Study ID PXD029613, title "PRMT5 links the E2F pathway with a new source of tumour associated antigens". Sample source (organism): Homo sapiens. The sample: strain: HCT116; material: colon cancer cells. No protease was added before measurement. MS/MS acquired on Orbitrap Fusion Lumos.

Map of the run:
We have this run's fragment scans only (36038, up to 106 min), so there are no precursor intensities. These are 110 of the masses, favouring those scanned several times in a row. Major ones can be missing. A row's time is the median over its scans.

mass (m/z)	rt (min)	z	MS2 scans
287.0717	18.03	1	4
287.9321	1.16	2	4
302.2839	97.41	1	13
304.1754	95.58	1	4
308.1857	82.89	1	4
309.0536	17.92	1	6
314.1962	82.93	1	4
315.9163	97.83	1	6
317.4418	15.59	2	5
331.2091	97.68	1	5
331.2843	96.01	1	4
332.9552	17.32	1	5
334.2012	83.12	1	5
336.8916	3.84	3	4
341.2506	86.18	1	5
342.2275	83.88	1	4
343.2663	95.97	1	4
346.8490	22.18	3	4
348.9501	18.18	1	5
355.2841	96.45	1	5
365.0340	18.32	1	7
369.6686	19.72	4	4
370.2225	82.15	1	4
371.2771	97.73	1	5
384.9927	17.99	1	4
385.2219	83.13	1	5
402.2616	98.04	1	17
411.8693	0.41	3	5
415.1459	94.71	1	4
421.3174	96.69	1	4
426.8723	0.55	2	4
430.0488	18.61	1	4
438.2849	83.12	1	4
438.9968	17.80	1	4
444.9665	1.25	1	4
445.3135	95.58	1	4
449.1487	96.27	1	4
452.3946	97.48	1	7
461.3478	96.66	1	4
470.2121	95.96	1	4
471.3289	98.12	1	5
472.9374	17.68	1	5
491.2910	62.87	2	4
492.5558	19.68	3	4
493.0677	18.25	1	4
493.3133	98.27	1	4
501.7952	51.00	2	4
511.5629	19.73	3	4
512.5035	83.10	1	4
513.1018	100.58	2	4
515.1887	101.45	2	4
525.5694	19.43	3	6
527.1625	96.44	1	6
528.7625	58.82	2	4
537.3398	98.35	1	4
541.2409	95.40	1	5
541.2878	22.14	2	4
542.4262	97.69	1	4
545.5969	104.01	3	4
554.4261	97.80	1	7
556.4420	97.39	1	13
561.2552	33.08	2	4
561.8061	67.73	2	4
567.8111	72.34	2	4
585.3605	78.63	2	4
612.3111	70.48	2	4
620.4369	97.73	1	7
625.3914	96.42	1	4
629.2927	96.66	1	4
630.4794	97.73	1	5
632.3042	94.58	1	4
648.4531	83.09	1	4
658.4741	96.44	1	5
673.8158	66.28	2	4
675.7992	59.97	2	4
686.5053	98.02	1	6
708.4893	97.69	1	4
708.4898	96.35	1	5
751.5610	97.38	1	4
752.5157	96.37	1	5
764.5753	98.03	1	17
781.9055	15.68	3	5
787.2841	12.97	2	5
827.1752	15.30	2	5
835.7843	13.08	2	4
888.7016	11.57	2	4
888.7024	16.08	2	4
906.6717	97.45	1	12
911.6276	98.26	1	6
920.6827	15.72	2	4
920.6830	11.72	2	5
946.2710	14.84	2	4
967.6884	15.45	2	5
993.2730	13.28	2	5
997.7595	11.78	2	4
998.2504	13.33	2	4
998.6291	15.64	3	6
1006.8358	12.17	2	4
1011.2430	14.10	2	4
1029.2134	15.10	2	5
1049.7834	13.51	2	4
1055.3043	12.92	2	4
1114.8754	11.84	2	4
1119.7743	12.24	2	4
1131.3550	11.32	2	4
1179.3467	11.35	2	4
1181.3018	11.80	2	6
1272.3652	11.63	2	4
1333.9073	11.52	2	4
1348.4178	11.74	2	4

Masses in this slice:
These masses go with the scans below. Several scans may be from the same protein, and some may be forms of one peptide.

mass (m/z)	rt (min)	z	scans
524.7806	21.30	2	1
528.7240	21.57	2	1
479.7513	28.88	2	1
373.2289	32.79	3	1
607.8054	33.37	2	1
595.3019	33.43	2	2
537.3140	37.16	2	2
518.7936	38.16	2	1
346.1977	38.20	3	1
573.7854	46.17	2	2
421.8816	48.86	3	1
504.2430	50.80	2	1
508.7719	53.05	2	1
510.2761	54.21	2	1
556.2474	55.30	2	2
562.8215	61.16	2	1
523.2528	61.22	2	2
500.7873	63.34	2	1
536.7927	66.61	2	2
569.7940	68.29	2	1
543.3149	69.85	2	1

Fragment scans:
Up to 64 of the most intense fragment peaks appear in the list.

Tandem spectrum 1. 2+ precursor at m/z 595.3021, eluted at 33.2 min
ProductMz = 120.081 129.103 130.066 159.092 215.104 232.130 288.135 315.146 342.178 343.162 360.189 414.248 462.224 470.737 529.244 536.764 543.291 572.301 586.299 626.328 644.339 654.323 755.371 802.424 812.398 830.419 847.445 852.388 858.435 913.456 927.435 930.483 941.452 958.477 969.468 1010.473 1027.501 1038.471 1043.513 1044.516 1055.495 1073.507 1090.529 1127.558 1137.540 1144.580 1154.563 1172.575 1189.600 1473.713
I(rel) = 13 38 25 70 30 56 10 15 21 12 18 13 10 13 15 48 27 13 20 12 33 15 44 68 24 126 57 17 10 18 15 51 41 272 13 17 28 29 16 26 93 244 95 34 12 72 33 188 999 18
Putative IDs:
#1 REKETWQNV | secure, 99%
Protein: Gamma-tubulin complex component 5 (TUBGCP5, Q96RT8)
Annotation: 159.092: Imm-W, 215.104: y2-NH3+, 232.130: y2+, 342.178: y3-H2O+, 343.162: y3-NH3+, 360.189: y3+, 414.248: b3+, 470.737: b7-H2O++, 529.244: y4-NH3+, 536.764: b8++, 543.291: b4+, 586.299: precursor-H2O++, 626.328: b5-H2O+, 644.339: b5+, 802.424: a6+, 830.419: b6+, 930.483: a7+, 941.452: b7-NH3+, 958.477: b7+, 1055.495: b8-NH3+, 1189.600: precursor+

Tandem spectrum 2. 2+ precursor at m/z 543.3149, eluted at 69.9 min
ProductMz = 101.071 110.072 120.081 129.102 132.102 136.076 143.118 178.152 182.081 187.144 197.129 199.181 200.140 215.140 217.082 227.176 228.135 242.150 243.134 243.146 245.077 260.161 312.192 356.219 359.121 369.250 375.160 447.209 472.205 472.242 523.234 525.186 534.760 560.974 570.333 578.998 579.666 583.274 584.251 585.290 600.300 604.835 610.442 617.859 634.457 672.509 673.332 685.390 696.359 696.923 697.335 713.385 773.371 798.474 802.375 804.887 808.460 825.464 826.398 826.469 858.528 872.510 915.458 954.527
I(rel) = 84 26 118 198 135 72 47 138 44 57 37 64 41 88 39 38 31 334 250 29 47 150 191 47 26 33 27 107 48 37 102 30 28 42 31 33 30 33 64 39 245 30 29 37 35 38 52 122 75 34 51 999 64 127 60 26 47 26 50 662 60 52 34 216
Putative IDs:
#1 KLDDQILQL | probable, 95%
Protein: Leucine-rich repeat and coiled-coil domain-containing protein 1 (LRRCC1, Q9C099)
Annotation: 101.071: Imm-Q, 132.102: y1+, 199.181: IL-CO internal, 227.176: IL internal, 242.150: y2-H2O+, 243.134: y2-NH3+, 260.161: y2+, 356.219: y3-NH3+, 359.121: DDQ internal, 472.205: LDDQ internal, 472.242: b4+, 583.274: b5-NH3+, 600.300: b5+, 685.390: a6+, 696.359: b6-NH3+, 713.385: b6+, 798.474: a7+, 808.460: b7-H2O+, 826.469: b7+, 954.527: b8+

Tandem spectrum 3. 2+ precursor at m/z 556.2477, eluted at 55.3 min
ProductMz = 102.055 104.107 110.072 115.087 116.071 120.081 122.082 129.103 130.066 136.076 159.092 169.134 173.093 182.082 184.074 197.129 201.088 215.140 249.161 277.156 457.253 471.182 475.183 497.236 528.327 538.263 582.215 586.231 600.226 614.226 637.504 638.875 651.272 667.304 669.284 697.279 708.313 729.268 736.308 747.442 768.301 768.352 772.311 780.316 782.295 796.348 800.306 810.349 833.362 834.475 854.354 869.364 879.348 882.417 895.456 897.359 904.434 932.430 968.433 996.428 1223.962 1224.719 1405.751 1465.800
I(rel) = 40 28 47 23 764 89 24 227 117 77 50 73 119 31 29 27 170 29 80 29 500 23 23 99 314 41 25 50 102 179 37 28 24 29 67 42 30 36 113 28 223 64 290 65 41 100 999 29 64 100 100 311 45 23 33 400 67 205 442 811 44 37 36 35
Putative IDs:
#1 AEEM(ox)HWPVP | secure, 99%
Protein: SH3 domain-binding protein 2 (SH3BP2, P78314)
Annotation: 102.055: Imm-E, 110.072: Imm-H, 116.071: y1+, 159.092: Imm-W, 173.093: a2+, 197.129: y2-H2O+, 201.088: b2+, 215.140: y2+, 471.182: M(ox)HW internal, 586.231: a5+, 600.226: EM(ox)HW internal, 614.226: b5+, 736.308: b6-CH4SO+, 772.311: a6+, 782.295: b6-H2O+, 800.306: b6+, 833.362: b7-CH4SO+, 869.364: a7+, 879.348: b7-H2O+, 897.359: b7+, 932.430: b8-CH4SO+, 968.433: a8+, 996.428: b8+

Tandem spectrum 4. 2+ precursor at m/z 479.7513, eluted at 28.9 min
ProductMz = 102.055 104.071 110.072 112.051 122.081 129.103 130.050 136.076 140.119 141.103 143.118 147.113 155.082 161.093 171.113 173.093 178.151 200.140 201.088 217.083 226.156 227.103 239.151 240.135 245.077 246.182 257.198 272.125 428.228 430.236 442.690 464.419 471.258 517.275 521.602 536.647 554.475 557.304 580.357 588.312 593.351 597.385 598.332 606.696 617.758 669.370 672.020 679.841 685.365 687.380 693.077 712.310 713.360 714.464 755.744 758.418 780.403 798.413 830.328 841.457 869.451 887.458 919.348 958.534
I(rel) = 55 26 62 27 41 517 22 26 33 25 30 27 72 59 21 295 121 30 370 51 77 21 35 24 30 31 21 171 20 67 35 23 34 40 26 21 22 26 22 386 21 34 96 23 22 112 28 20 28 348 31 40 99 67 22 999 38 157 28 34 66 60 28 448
Putative IDs:
#1 AEAVARAEAA | secure, 99%
Protein: Latent-transforming growth factor beta-binding protein 4 (LTBP4, Q8N2S1)
Annotation: 102.055: Imm-E, 143.118: AV-CO internal, 161.093: y2+, 171.113: AV internal, 173.093: a2+, 201.088: b2+, 272.125: b3+, 428.228: ARAE internal, 517.275: y5+, 588.312: y6+, 598.332: b6+, 669.370: b7+, 687.380: y7+, 758.418: y8+, 780.403: b8-H2O+, 798.413: b8+, 841.457: a9+, 869.451: b9+, 887.458: y9+

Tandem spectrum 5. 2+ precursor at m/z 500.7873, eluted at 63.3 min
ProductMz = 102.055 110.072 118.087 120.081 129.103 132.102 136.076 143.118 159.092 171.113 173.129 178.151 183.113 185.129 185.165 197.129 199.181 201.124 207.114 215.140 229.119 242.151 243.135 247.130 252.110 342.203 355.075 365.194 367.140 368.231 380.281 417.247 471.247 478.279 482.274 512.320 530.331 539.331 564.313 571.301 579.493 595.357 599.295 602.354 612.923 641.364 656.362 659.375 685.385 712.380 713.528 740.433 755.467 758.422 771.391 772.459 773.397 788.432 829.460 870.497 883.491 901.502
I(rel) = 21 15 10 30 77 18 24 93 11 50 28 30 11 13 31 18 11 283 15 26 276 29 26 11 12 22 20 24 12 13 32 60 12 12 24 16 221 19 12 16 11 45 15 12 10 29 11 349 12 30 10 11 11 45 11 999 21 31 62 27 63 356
Putative IDs:
#1 VELEIREL | secure, 99%
Protein: Elongation factor Tu, mitochondrial (TUFM, P49411)
Annotation: 102.055: Imm-E, 132.102: y1+, 201.124: a2+, 229.119: b2+, 243.135: y2-H2O+, 342.203: b3+, 417.247: y3+, 471.247: b4+, 512.320: y4-H2O+, 530.331: y4+, 641.364: y5-H2O+, 659.375: y5+, 740.433: b6+, 772.459: y6+, 883.491: y7-H2O+, 901.502: y7+

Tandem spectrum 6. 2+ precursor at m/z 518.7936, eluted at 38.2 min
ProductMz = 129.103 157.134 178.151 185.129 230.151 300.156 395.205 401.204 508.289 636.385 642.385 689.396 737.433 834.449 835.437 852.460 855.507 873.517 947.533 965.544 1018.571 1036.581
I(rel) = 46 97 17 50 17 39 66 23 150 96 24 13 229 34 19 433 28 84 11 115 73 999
Putative IDs:
#1 ALDTKIGRY | secure, 99%
Protein: SWI/SNF-related matrix-associated actin-dependent regulator of chromatin subfamily A member 5 (SMARCA5, O60264)
Annotation: 157.134: a2+, 185.129: b2+, 230.151: TK internal, 300.156: b3+, 395.205: y3+, 401.204: b4+, 508.289: y4+, 636.385: y5+, 642.385: b6+, 737.433: y6+, 834.449: y7-H2O+, 835.437: y7-NH3+, 852.460: y7+, 855.507: b8+, 947.533: y8-H2O+, 965.544: y8+, 1036.581: precursor+

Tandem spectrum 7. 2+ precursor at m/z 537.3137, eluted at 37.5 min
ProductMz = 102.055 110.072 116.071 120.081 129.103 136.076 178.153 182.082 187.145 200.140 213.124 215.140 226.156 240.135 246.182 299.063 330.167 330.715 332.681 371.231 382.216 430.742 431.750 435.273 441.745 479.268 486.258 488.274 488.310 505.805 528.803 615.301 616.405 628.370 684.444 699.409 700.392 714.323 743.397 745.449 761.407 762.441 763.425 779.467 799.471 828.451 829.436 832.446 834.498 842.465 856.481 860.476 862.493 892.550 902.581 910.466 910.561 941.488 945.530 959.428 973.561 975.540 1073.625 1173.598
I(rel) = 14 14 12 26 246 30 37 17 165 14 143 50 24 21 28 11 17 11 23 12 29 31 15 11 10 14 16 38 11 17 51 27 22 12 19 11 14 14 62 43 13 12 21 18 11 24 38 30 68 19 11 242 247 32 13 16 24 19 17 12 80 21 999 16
Putative IDs:
#1 KLSQELEKV | probable, 90%
Protein: Protein Daple (CCDC88C, Q9P219)
Annotation: 102.055: Imm-E, 246.182: y2+, 488.310: y4+, 528.803: precursor-NH3++, 699.409: b6+, 828.451: b7+, 832.446: y7+, 945.530: y8+, 1073.625: precursor+

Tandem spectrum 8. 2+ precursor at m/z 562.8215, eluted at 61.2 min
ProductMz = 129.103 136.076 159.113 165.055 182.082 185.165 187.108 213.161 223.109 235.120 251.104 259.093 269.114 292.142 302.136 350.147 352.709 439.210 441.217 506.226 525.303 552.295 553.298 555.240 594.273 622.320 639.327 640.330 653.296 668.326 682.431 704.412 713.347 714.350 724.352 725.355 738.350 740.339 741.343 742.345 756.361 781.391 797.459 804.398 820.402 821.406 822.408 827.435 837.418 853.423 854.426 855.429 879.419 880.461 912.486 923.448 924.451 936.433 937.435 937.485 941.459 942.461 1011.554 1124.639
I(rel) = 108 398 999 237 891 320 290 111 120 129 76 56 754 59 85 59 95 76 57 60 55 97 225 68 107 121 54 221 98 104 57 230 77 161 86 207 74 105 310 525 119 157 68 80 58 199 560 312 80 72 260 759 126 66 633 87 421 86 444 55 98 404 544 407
Putative IDs:
#1 IVDDKFFKL | probable, 90%
Protein: U3 small nucleolar ribonucleoprotein protein MPP10 (MPHOSPH10, O00566)
Annotation: 185.165: a2+, 213.161: b2+, 553.298: b5-H2O+, 682.431: y5+, 797.459: y6+, 912.486: y7+, 1011.554: y8+, 1124.639: precursor+
Likely also present: SVDPHGFISY/2 at m/z 561.27, with 182.082: y1+, 187.108: b2+, 269.114: y2+, 302.136: b3+, 740.339: b7+, 820.402: y7+, 853.423: b8+

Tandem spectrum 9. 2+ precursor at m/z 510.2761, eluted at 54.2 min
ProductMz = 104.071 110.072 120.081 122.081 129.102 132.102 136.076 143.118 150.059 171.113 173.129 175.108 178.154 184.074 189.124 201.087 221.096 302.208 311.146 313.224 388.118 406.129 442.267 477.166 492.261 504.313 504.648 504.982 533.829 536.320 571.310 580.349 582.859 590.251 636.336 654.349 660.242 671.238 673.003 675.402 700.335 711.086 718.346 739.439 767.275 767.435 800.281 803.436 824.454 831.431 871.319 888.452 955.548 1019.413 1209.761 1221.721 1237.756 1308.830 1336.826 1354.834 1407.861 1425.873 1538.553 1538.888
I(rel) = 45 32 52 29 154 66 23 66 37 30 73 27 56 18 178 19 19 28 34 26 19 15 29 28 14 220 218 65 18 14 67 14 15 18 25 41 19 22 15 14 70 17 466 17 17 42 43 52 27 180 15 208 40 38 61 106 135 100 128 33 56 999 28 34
Putative IDs:
#1 KLAEEM(ox)LGL | secure, 99%
Protein: Vesicle transport protein USE1 (USE1, Q9NZ43)
Annotation: 132.102: y1+, 171.113: y2-H2O+, 189.124: y2+, 302.208: y3+, 313.224: b3+, 388.118: EEM(ox)-H2O internal, 406.129: EEM(ox) internal, 442.267: b4+, 477.166: AEEM(ox) internal, 571.310: b5+, 654.349: b6-CH4SO+, 700.335: b6-H2O+, 718.346: b6+, 767.435: b7-CH4SO+, 803.436: a7+, 824.454: b8-CH4SO+, 831.431: b7+, 888.452: b8+

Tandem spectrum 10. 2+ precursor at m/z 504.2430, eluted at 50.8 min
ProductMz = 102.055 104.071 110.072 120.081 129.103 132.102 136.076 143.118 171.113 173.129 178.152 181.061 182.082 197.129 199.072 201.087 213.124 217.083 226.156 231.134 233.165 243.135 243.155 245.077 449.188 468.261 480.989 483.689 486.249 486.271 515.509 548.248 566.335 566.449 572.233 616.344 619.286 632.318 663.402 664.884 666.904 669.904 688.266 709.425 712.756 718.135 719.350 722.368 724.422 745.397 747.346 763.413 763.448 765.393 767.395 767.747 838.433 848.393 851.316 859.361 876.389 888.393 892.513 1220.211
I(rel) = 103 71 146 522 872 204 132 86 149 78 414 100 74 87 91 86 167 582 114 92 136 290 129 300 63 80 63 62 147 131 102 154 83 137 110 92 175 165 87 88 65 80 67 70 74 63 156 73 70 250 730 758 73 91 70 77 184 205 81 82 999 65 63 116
Putative IDs:
#1 DEFRAQEI | probable, 95%
Protein: Polyhomeotic-like protein 3 (PHC3, Q8NDX5)
Annotation: 102.055: Imm-E, 120.081: Imm-F, 132.102: y1+, 217.083: a2+, 243.135: y2-H2O+, 245.077: b2+, 548.248: b4+, 616.344: y5+, 619.286: b5+, 719.350: a6+, 745.397: y6-H2O+, 747.346: b6+, 763.413: y6+, 848.393: a7+, 859.361: b7-NH3+, 876.389: b7+

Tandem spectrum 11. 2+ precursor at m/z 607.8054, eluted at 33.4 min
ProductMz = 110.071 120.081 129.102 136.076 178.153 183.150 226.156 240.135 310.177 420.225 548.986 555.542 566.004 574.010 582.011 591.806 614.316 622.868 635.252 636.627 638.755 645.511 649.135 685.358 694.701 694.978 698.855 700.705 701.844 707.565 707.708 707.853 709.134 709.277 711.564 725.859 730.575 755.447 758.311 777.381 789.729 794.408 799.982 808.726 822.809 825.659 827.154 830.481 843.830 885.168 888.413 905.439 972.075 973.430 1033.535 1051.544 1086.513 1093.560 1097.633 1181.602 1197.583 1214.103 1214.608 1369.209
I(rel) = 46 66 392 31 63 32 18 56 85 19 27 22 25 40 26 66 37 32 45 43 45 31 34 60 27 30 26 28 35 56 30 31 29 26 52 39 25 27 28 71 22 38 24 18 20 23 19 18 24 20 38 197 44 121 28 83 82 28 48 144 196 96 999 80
Putative IDs:
#1 KLDEQYQKY | secure, 99%
Protein: Prefoldin subunit 3 (VBP1, P61758)
Annotation: 136.076: Imm-Y, 310.177: y2+, 420.225: y3-H2O+, 614.316: b5+, 777.381: b6+, 888.413: b7-NH3+, 905.439: b7+, 973.430: y7+, 1033.535: b8+, 1086.513: y8+, 1214.608: precursor+

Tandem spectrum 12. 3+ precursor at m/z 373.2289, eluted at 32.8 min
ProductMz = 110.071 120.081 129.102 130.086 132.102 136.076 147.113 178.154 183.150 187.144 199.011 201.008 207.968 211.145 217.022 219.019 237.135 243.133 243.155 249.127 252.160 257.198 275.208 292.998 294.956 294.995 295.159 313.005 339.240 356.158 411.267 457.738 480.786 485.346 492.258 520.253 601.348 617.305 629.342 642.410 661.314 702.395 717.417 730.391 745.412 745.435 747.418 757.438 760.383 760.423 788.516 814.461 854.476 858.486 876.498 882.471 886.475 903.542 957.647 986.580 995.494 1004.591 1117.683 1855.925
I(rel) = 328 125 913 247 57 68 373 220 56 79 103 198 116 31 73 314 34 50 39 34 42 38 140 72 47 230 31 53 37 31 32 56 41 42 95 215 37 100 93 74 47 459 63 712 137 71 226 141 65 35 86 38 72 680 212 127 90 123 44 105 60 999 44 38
Putative IDs:
#1 ITDRFPLKK | secure, 99%
Protein: Rho guanine nucleotide exchange factor 12 (ARHGEF12, Q9NZN5)
Annotation: 120.081: Imm-F, 129.102: y1-H2O+, 130.086: y1-NH3+, 147.113: y1+, 187.144: a2+, 257.198: y2-H2O+, 275.208: y2+, 339.240: PLK internal, 485.346: y4+, 520.253: TDRF internal, 702.395: a6+, 730.391: b6+, 788.516: y6+, 903.542: y7+, 986.580: y8-H2O+, 1004.591: y8+, 1117.683: precursor+

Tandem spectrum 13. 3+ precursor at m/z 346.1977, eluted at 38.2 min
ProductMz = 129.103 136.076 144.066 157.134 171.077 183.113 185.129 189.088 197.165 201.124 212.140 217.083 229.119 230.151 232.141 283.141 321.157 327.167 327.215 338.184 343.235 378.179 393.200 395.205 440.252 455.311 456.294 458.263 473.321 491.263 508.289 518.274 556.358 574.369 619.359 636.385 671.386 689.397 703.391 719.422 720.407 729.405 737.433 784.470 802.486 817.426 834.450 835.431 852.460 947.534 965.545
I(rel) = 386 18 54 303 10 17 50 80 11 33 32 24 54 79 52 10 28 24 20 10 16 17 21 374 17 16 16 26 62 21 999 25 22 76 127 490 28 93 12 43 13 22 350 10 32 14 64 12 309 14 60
Same neutral mass as scan 6, at another charge and at about the same time. The peaks in common include scan 6's b2+, y3+, y4+, y5+, y6+, y7+ and y8+.
Putative IDs:
#1 ALDTKIGRY | secure, 99%
Protein: SWI/SNF-related matrix-associated actin-dependent regulator of chromatin subfamily A member 5 (SMARCA5, O60264)
Annotation: 136.076: Imm-Y, 157.134: a2+, 185.129: b2+, 189.088: DT-CO internal, 201.124: LD-CO internal, 212.140: TK-H2O internal, 217.083: DT internal, 229.119: LD internal, 230.151: TK internal, 321.157: y2-NH3+, 327.215: IGR internal, 338.184: y2+, 343.235: TKI internal, 378.179: y3-NH3+, 395.205: y3+, 455.311: KIGR internal, 458.263: LDTK internal, 491.263: y4-NH3+, 508.289: y4+, 619.359: y5-NH3+, 636.385: y5+, 719.422: y6-H2O+, 720.407: y6-NH3+, 737.433: y6+, 834.450: y7-H2O+, 835.431: y7-NH3+, 852.460: y7+, 947.534: y8-H2O+, 965.545: y8+

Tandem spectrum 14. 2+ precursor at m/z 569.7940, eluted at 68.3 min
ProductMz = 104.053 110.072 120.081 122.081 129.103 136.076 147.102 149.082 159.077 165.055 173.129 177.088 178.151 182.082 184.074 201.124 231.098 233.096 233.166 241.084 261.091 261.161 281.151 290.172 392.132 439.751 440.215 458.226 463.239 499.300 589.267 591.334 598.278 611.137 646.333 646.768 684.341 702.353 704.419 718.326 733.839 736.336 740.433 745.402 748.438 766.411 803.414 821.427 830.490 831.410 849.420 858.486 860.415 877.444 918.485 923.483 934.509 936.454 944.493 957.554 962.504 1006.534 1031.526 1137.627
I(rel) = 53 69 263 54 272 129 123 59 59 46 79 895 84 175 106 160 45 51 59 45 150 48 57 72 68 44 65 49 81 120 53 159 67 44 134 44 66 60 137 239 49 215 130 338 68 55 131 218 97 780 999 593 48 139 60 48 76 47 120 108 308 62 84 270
Putative IDs:
#1 EEKAMFLISA | secure, 99%
Protein: Rho guanine nucleotide exchange factor 18 (ARHGEF18, Q6ZSZ5)
Annotation: 104.053: Imm-M, 120.081: Imm-F, 159.077: y2-H2O+, 173.129: IS-CO internal, 177.088: y2+, 201.124: IS internal, 231.098: a2+, 233.166: FL-CO internal, 241.084: b2-H2O+, 261.161: FL internal, 290.172: y3+, 440.215: b4-H2O+, 458.226: b4+, 463.239: AMFL internal, 589.267: b5+, 718.326: b6-H2O+, 736.336: b6+, 821.427: a7+, 831.410: b7-H2O+, 849.420: b7+, 934.509: a8+, 944.493: b8-H2O+, 962.504: b8+, 1031.526: b9-H2O+

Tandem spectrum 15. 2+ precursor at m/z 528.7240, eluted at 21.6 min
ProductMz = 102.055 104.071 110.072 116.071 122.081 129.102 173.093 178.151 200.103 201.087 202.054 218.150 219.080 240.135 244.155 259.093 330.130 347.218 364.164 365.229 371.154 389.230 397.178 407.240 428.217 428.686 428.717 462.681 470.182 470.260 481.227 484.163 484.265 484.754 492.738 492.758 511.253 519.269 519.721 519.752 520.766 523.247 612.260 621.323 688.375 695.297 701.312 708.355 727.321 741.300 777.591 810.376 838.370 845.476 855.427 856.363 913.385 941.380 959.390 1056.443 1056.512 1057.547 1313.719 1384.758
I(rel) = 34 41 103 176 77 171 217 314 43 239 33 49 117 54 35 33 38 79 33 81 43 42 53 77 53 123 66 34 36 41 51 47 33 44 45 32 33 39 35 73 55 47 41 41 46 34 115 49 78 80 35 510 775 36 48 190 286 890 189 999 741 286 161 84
Putative IDs:
#1 AEEKENHCP | secure, 99%
Protein: Kinesin-like protein KIF22 (KIF22, Q14807)
Annotation: 102.055: Imm-E, 110.072: Imm-H, 116.071: y1+, 173.093: a2+, 201.087: b2+, 219.080: y2+, 330.130: b3+, 364.164: y6++, 428.686: y7++, 462.681: b8-NH3++, 470.182: y4+, 484.163: ENHC internal, 519.721: precursor-H2O++, 701.312: b6+, 727.321: y6+, 810.376: a7+, 838.370: b7+, 856.363: y7+, 913.385: a8+, 941.380: b8+, 1056.443: precursor+

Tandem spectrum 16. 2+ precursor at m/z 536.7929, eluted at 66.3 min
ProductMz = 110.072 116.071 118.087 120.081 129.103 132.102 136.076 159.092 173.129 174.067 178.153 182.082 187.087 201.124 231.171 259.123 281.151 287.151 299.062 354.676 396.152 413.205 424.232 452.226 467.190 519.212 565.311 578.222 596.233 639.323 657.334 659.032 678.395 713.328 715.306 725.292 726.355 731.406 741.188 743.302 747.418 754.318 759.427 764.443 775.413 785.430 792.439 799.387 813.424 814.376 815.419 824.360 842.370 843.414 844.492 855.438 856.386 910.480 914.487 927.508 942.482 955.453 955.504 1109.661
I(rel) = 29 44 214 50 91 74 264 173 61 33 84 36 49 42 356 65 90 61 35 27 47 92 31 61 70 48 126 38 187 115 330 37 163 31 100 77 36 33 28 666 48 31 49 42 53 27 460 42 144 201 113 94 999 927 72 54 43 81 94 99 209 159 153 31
Putative IDs:
#1 SLNHLLNYV | probable, 95%
Protein: Splicing factor 3B subunit 1 (SF3B1, O75533)
Annotation: 110.072: Imm-H, 118.087: y1+, 136.076: Imm-Y, 173.129: a2+, 201.124: b2+, 281.151: y2+, 424.232: a4+, 452.226: b4+, 565.311: b5+, 678.395: b6+, 764.443: a7+, 775.413: b7-NH3+, 792.439: b7+, 855.438: y7-NH3+, 927.508: a8+, 955.504: b8+
Likely also present: EEHAEFVLV/2 at m/z 536.77, with 231.171: y2+, 396.152: b3+, 467.190: b4+, 596.233: b5+, 743.302: b6+, 842.370: b7+, 955.453: b8+

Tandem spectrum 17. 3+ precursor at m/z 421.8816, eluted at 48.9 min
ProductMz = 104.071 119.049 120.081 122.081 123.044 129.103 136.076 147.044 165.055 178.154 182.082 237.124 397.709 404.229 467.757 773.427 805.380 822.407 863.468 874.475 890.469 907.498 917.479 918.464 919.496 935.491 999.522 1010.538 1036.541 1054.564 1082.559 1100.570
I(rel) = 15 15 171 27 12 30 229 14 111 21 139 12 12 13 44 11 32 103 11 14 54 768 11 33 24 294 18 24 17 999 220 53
Putative IDs:
#1 YTMRRGGLFY | secure, 98%
Protein: Epithelial membrane protein 3 (EMP3, P54852)
Annotation: 120.081: Imm-F, 136.076: Imm-Y, 182.082: y1+, 237.124: a2+, 805.380: b7-NH3+, 822.407: b7+, 907.498: a8+, 917.479: b8-H2O+, 918.464: b8-NH3+, 935.491: b8+, 999.522: y8+, 1054.564: a9+, 1082.559: b9+, 1100.570: y9+

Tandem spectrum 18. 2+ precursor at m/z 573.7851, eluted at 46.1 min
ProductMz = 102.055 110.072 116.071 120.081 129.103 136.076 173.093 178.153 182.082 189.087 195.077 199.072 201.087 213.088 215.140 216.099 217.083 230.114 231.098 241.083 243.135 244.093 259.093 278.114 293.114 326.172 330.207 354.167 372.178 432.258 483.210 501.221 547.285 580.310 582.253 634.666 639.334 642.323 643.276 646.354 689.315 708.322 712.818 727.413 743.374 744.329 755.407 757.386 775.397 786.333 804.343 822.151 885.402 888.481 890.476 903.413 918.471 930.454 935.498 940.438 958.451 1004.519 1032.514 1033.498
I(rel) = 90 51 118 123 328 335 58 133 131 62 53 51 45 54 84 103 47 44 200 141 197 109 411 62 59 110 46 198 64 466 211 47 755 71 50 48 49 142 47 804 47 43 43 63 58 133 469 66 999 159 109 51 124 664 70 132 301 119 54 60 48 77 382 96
Putative IDs:
#1 EEIEVDSRVA | secure, 99%
Protein: Nucleolar and coiled-body phosphoprotein 1 (NOLC1, Q14978)
Annotation: 102.055: a1+, 215.140: EI-CO internal, 231.098: a2+, 241.083: b2-H2O+, 243.135: EI internal, 259.093: b2+, 354.167: b3-H2O+, 372.178: b3+, 432.258: y4+, 483.210: b4-H2O+, 501.221: b4+, 547.285: y5+, 646.354: y6+, 757.386: y7-H2O+, 775.397: y7+, 888.481: y8+, 930.454: a8+, 940.438: b8-H2O+, 958.451: b8+

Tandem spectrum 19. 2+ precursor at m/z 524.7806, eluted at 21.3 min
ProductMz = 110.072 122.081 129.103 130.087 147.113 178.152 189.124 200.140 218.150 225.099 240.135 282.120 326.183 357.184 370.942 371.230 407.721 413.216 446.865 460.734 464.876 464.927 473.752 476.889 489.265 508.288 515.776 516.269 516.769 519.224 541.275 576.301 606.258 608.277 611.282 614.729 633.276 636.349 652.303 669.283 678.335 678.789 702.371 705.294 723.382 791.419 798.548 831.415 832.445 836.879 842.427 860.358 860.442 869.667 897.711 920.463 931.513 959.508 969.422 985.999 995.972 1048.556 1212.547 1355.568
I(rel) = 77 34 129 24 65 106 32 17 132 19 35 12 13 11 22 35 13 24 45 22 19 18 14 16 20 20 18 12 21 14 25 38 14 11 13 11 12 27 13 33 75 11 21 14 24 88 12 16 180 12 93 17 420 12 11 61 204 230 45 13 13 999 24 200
Putative IDs:
#1 KEIHQSHVA | secure, 99%
Protein: Sperm flagellar protein 2 (SPEF2, Q9C093)
Annotation: 110.072: Imm-H, 189.124: y2+, 240.135: b2-H2O+, 326.183: y3+, 371.230: b3+, 413.216: y4+, 460.734: y8++, 508.288: b4+, 515.776: precursor-H2O++, 516.269: precursor-NH3++, 541.275: y5+, 636.349: b5+, 678.335: y6+, 723.382: b6+, 791.419: y7+, 832.445: a7+, 842.427: b7-H2O+, 860.442: b7+, 920.463: y8+, 931.513: a8+, 959.508: b8+, 1048.556: precursor+

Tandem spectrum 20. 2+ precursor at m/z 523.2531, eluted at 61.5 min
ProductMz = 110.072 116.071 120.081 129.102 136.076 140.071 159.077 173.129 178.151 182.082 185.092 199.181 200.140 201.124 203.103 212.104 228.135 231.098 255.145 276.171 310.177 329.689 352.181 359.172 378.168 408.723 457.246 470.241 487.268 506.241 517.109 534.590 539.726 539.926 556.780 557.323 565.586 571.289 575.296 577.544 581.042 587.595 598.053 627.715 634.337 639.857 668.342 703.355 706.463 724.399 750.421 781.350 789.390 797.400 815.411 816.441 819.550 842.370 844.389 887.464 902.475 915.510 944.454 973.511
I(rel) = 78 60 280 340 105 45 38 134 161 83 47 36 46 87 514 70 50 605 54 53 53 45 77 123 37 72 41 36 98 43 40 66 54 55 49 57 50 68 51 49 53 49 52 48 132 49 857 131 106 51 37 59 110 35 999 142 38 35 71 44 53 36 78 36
Putative IDs:
#1 TEFPNFKY | secure, 99%
Protein: Replication protein A 70 kDa DNA-binding subunit (RPA1, P27694)
Annotation: 120.081: Imm-F, 136.076: Imm-Y, 182.082: y1+, 203.103: a2+, 212.104: PN internal, 231.098: b2+, 276.171: FK internal, 310.177: y2+, 359.172: FPN internal, 378.168: b3+, 457.246: y3+, 487.268: PNFK internal, 506.241: FPNF internal, 571.289: y4+, 668.342: y5+, 815.411: y6+, 944.454: y7+

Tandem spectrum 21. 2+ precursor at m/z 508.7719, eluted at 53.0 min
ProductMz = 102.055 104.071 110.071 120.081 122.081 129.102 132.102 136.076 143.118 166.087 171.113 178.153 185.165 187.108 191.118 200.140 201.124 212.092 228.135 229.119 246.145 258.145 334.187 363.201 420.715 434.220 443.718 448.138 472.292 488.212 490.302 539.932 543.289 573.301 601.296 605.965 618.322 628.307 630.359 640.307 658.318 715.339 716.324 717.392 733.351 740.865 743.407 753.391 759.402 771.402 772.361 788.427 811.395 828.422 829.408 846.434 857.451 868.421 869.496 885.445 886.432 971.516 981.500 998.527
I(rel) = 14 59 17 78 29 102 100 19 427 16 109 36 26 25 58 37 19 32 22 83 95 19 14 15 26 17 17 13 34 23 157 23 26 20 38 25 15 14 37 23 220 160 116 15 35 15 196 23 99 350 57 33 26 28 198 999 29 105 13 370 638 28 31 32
Putative IDs:
#1 GLSERDINL | secure, 99%
Protein: Pterin-4-alpha-carbinolamine dehydratase (PCBD1, P61457)
Annotation: 102.055: Imm-E, 132.102: y1+, 143.118: a2+, 171.113: b2+, 201.124: LS internal, 228.135: y2-H2O+, 229.119: y2-NH3+, 246.145: y2+, 258.145: b3+, 434.220: b8-H2O++, 488.212: SERD internal, 543.289: b5+, 630.359: y5+, 640.307: b6-H2O+, 658.318: b6+, 743.407: a7+, 753.391: b7-H2O+, 759.402: y6+, 771.402: b7+, 828.422: y7-H2O+, 829.408: y7-NH3+, 846.434: y7+, 857.451: a8+, 868.421: b8-NH3+, 885.445: b8+

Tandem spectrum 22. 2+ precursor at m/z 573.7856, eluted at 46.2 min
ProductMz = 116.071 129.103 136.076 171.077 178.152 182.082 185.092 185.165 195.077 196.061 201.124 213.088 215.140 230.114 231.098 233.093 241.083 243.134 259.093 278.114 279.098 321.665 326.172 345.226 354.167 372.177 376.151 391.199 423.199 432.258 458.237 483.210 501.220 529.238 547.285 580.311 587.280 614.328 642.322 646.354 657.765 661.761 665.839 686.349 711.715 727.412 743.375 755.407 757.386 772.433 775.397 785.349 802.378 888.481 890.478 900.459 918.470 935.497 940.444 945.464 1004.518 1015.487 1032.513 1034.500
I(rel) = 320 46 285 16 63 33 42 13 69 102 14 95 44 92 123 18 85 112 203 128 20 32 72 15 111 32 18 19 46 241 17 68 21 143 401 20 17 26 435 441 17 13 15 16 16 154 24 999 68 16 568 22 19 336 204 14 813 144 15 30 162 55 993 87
The same precursor as scan 18 and at about the same time. Recurring here: scan 18's b2+, b3+, b4+, y4+, y5+, y6+, y7+ and y8+.
Putative IDs:
#1 EEIEVDSRVA | secure, 99%
Protein: Nucleolar and coiled-body phosphoprotein 1 (NOLC1, Q14978)
Annotation: 231.098: a2+, 241.083: b2-H2O+, 259.093: b2+, 345.226: y3+, 354.167: b3-H2O+, 372.177: b3+, 432.258: y4+, 458.237: VDSR internal, 483.210: b4-H2O+, 501.220: b4+, 547.285: y5+, 646.354: y6+, 757.386: y7-H2O+, 775.397: y7+, 888.481: y8+, 940.444: b8-H2O+

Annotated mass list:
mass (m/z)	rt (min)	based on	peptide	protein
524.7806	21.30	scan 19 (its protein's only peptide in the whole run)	KEIHQSHVA	SPEF2 (rests on one peptide)
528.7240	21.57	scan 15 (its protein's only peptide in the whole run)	AEEKENHCP	KIF22 (rests on one peptide)
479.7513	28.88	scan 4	AEAVARAEAA	LTBP4
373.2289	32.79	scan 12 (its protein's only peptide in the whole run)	ITDRFPLKK	ARHGEF12 (rests on one peptide)
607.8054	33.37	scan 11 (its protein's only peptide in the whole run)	KLDEQYQKY	VBP1 (rests on one peptide)
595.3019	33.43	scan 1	REKETWQNV	TUBGCP5
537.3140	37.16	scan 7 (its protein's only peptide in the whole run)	KLSQELEKV	CCDC88C (rests on one peptide)
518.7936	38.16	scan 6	ALDTKIGRY	SMARCA5
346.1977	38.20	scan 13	ALDTKIGRY	SMARCA5
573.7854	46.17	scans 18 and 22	EEIEVDSRVA	NOLC1
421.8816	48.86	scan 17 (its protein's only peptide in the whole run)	YTMRRGGLFY	EMP3 (rests on one peptide)
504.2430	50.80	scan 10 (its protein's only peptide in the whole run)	DEFRAQEI	PHC3 (rests on one peptide)
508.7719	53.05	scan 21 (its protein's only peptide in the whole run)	GLSERDINL	PCBD1 (rests on one peptide)
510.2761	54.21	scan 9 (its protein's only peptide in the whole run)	KLAEEM(ox)LGL	USE1 (rests on one peptide)
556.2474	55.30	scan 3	AEEM(ox)HWPVP	SH3BP2
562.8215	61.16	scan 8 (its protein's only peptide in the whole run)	IVDDKFFKL	MPHOSPH10 (rests on one peptide)
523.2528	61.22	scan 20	TEFPNFKY	RPA1
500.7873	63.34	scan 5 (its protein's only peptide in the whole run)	VELEIREL	TUFM (rests on one peptide)
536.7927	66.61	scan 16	SLNHLLNYV	SF3B1
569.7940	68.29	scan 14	EEKAMFLISA	ARHGEF18
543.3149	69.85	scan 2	KLDDQILQL	LRRCC1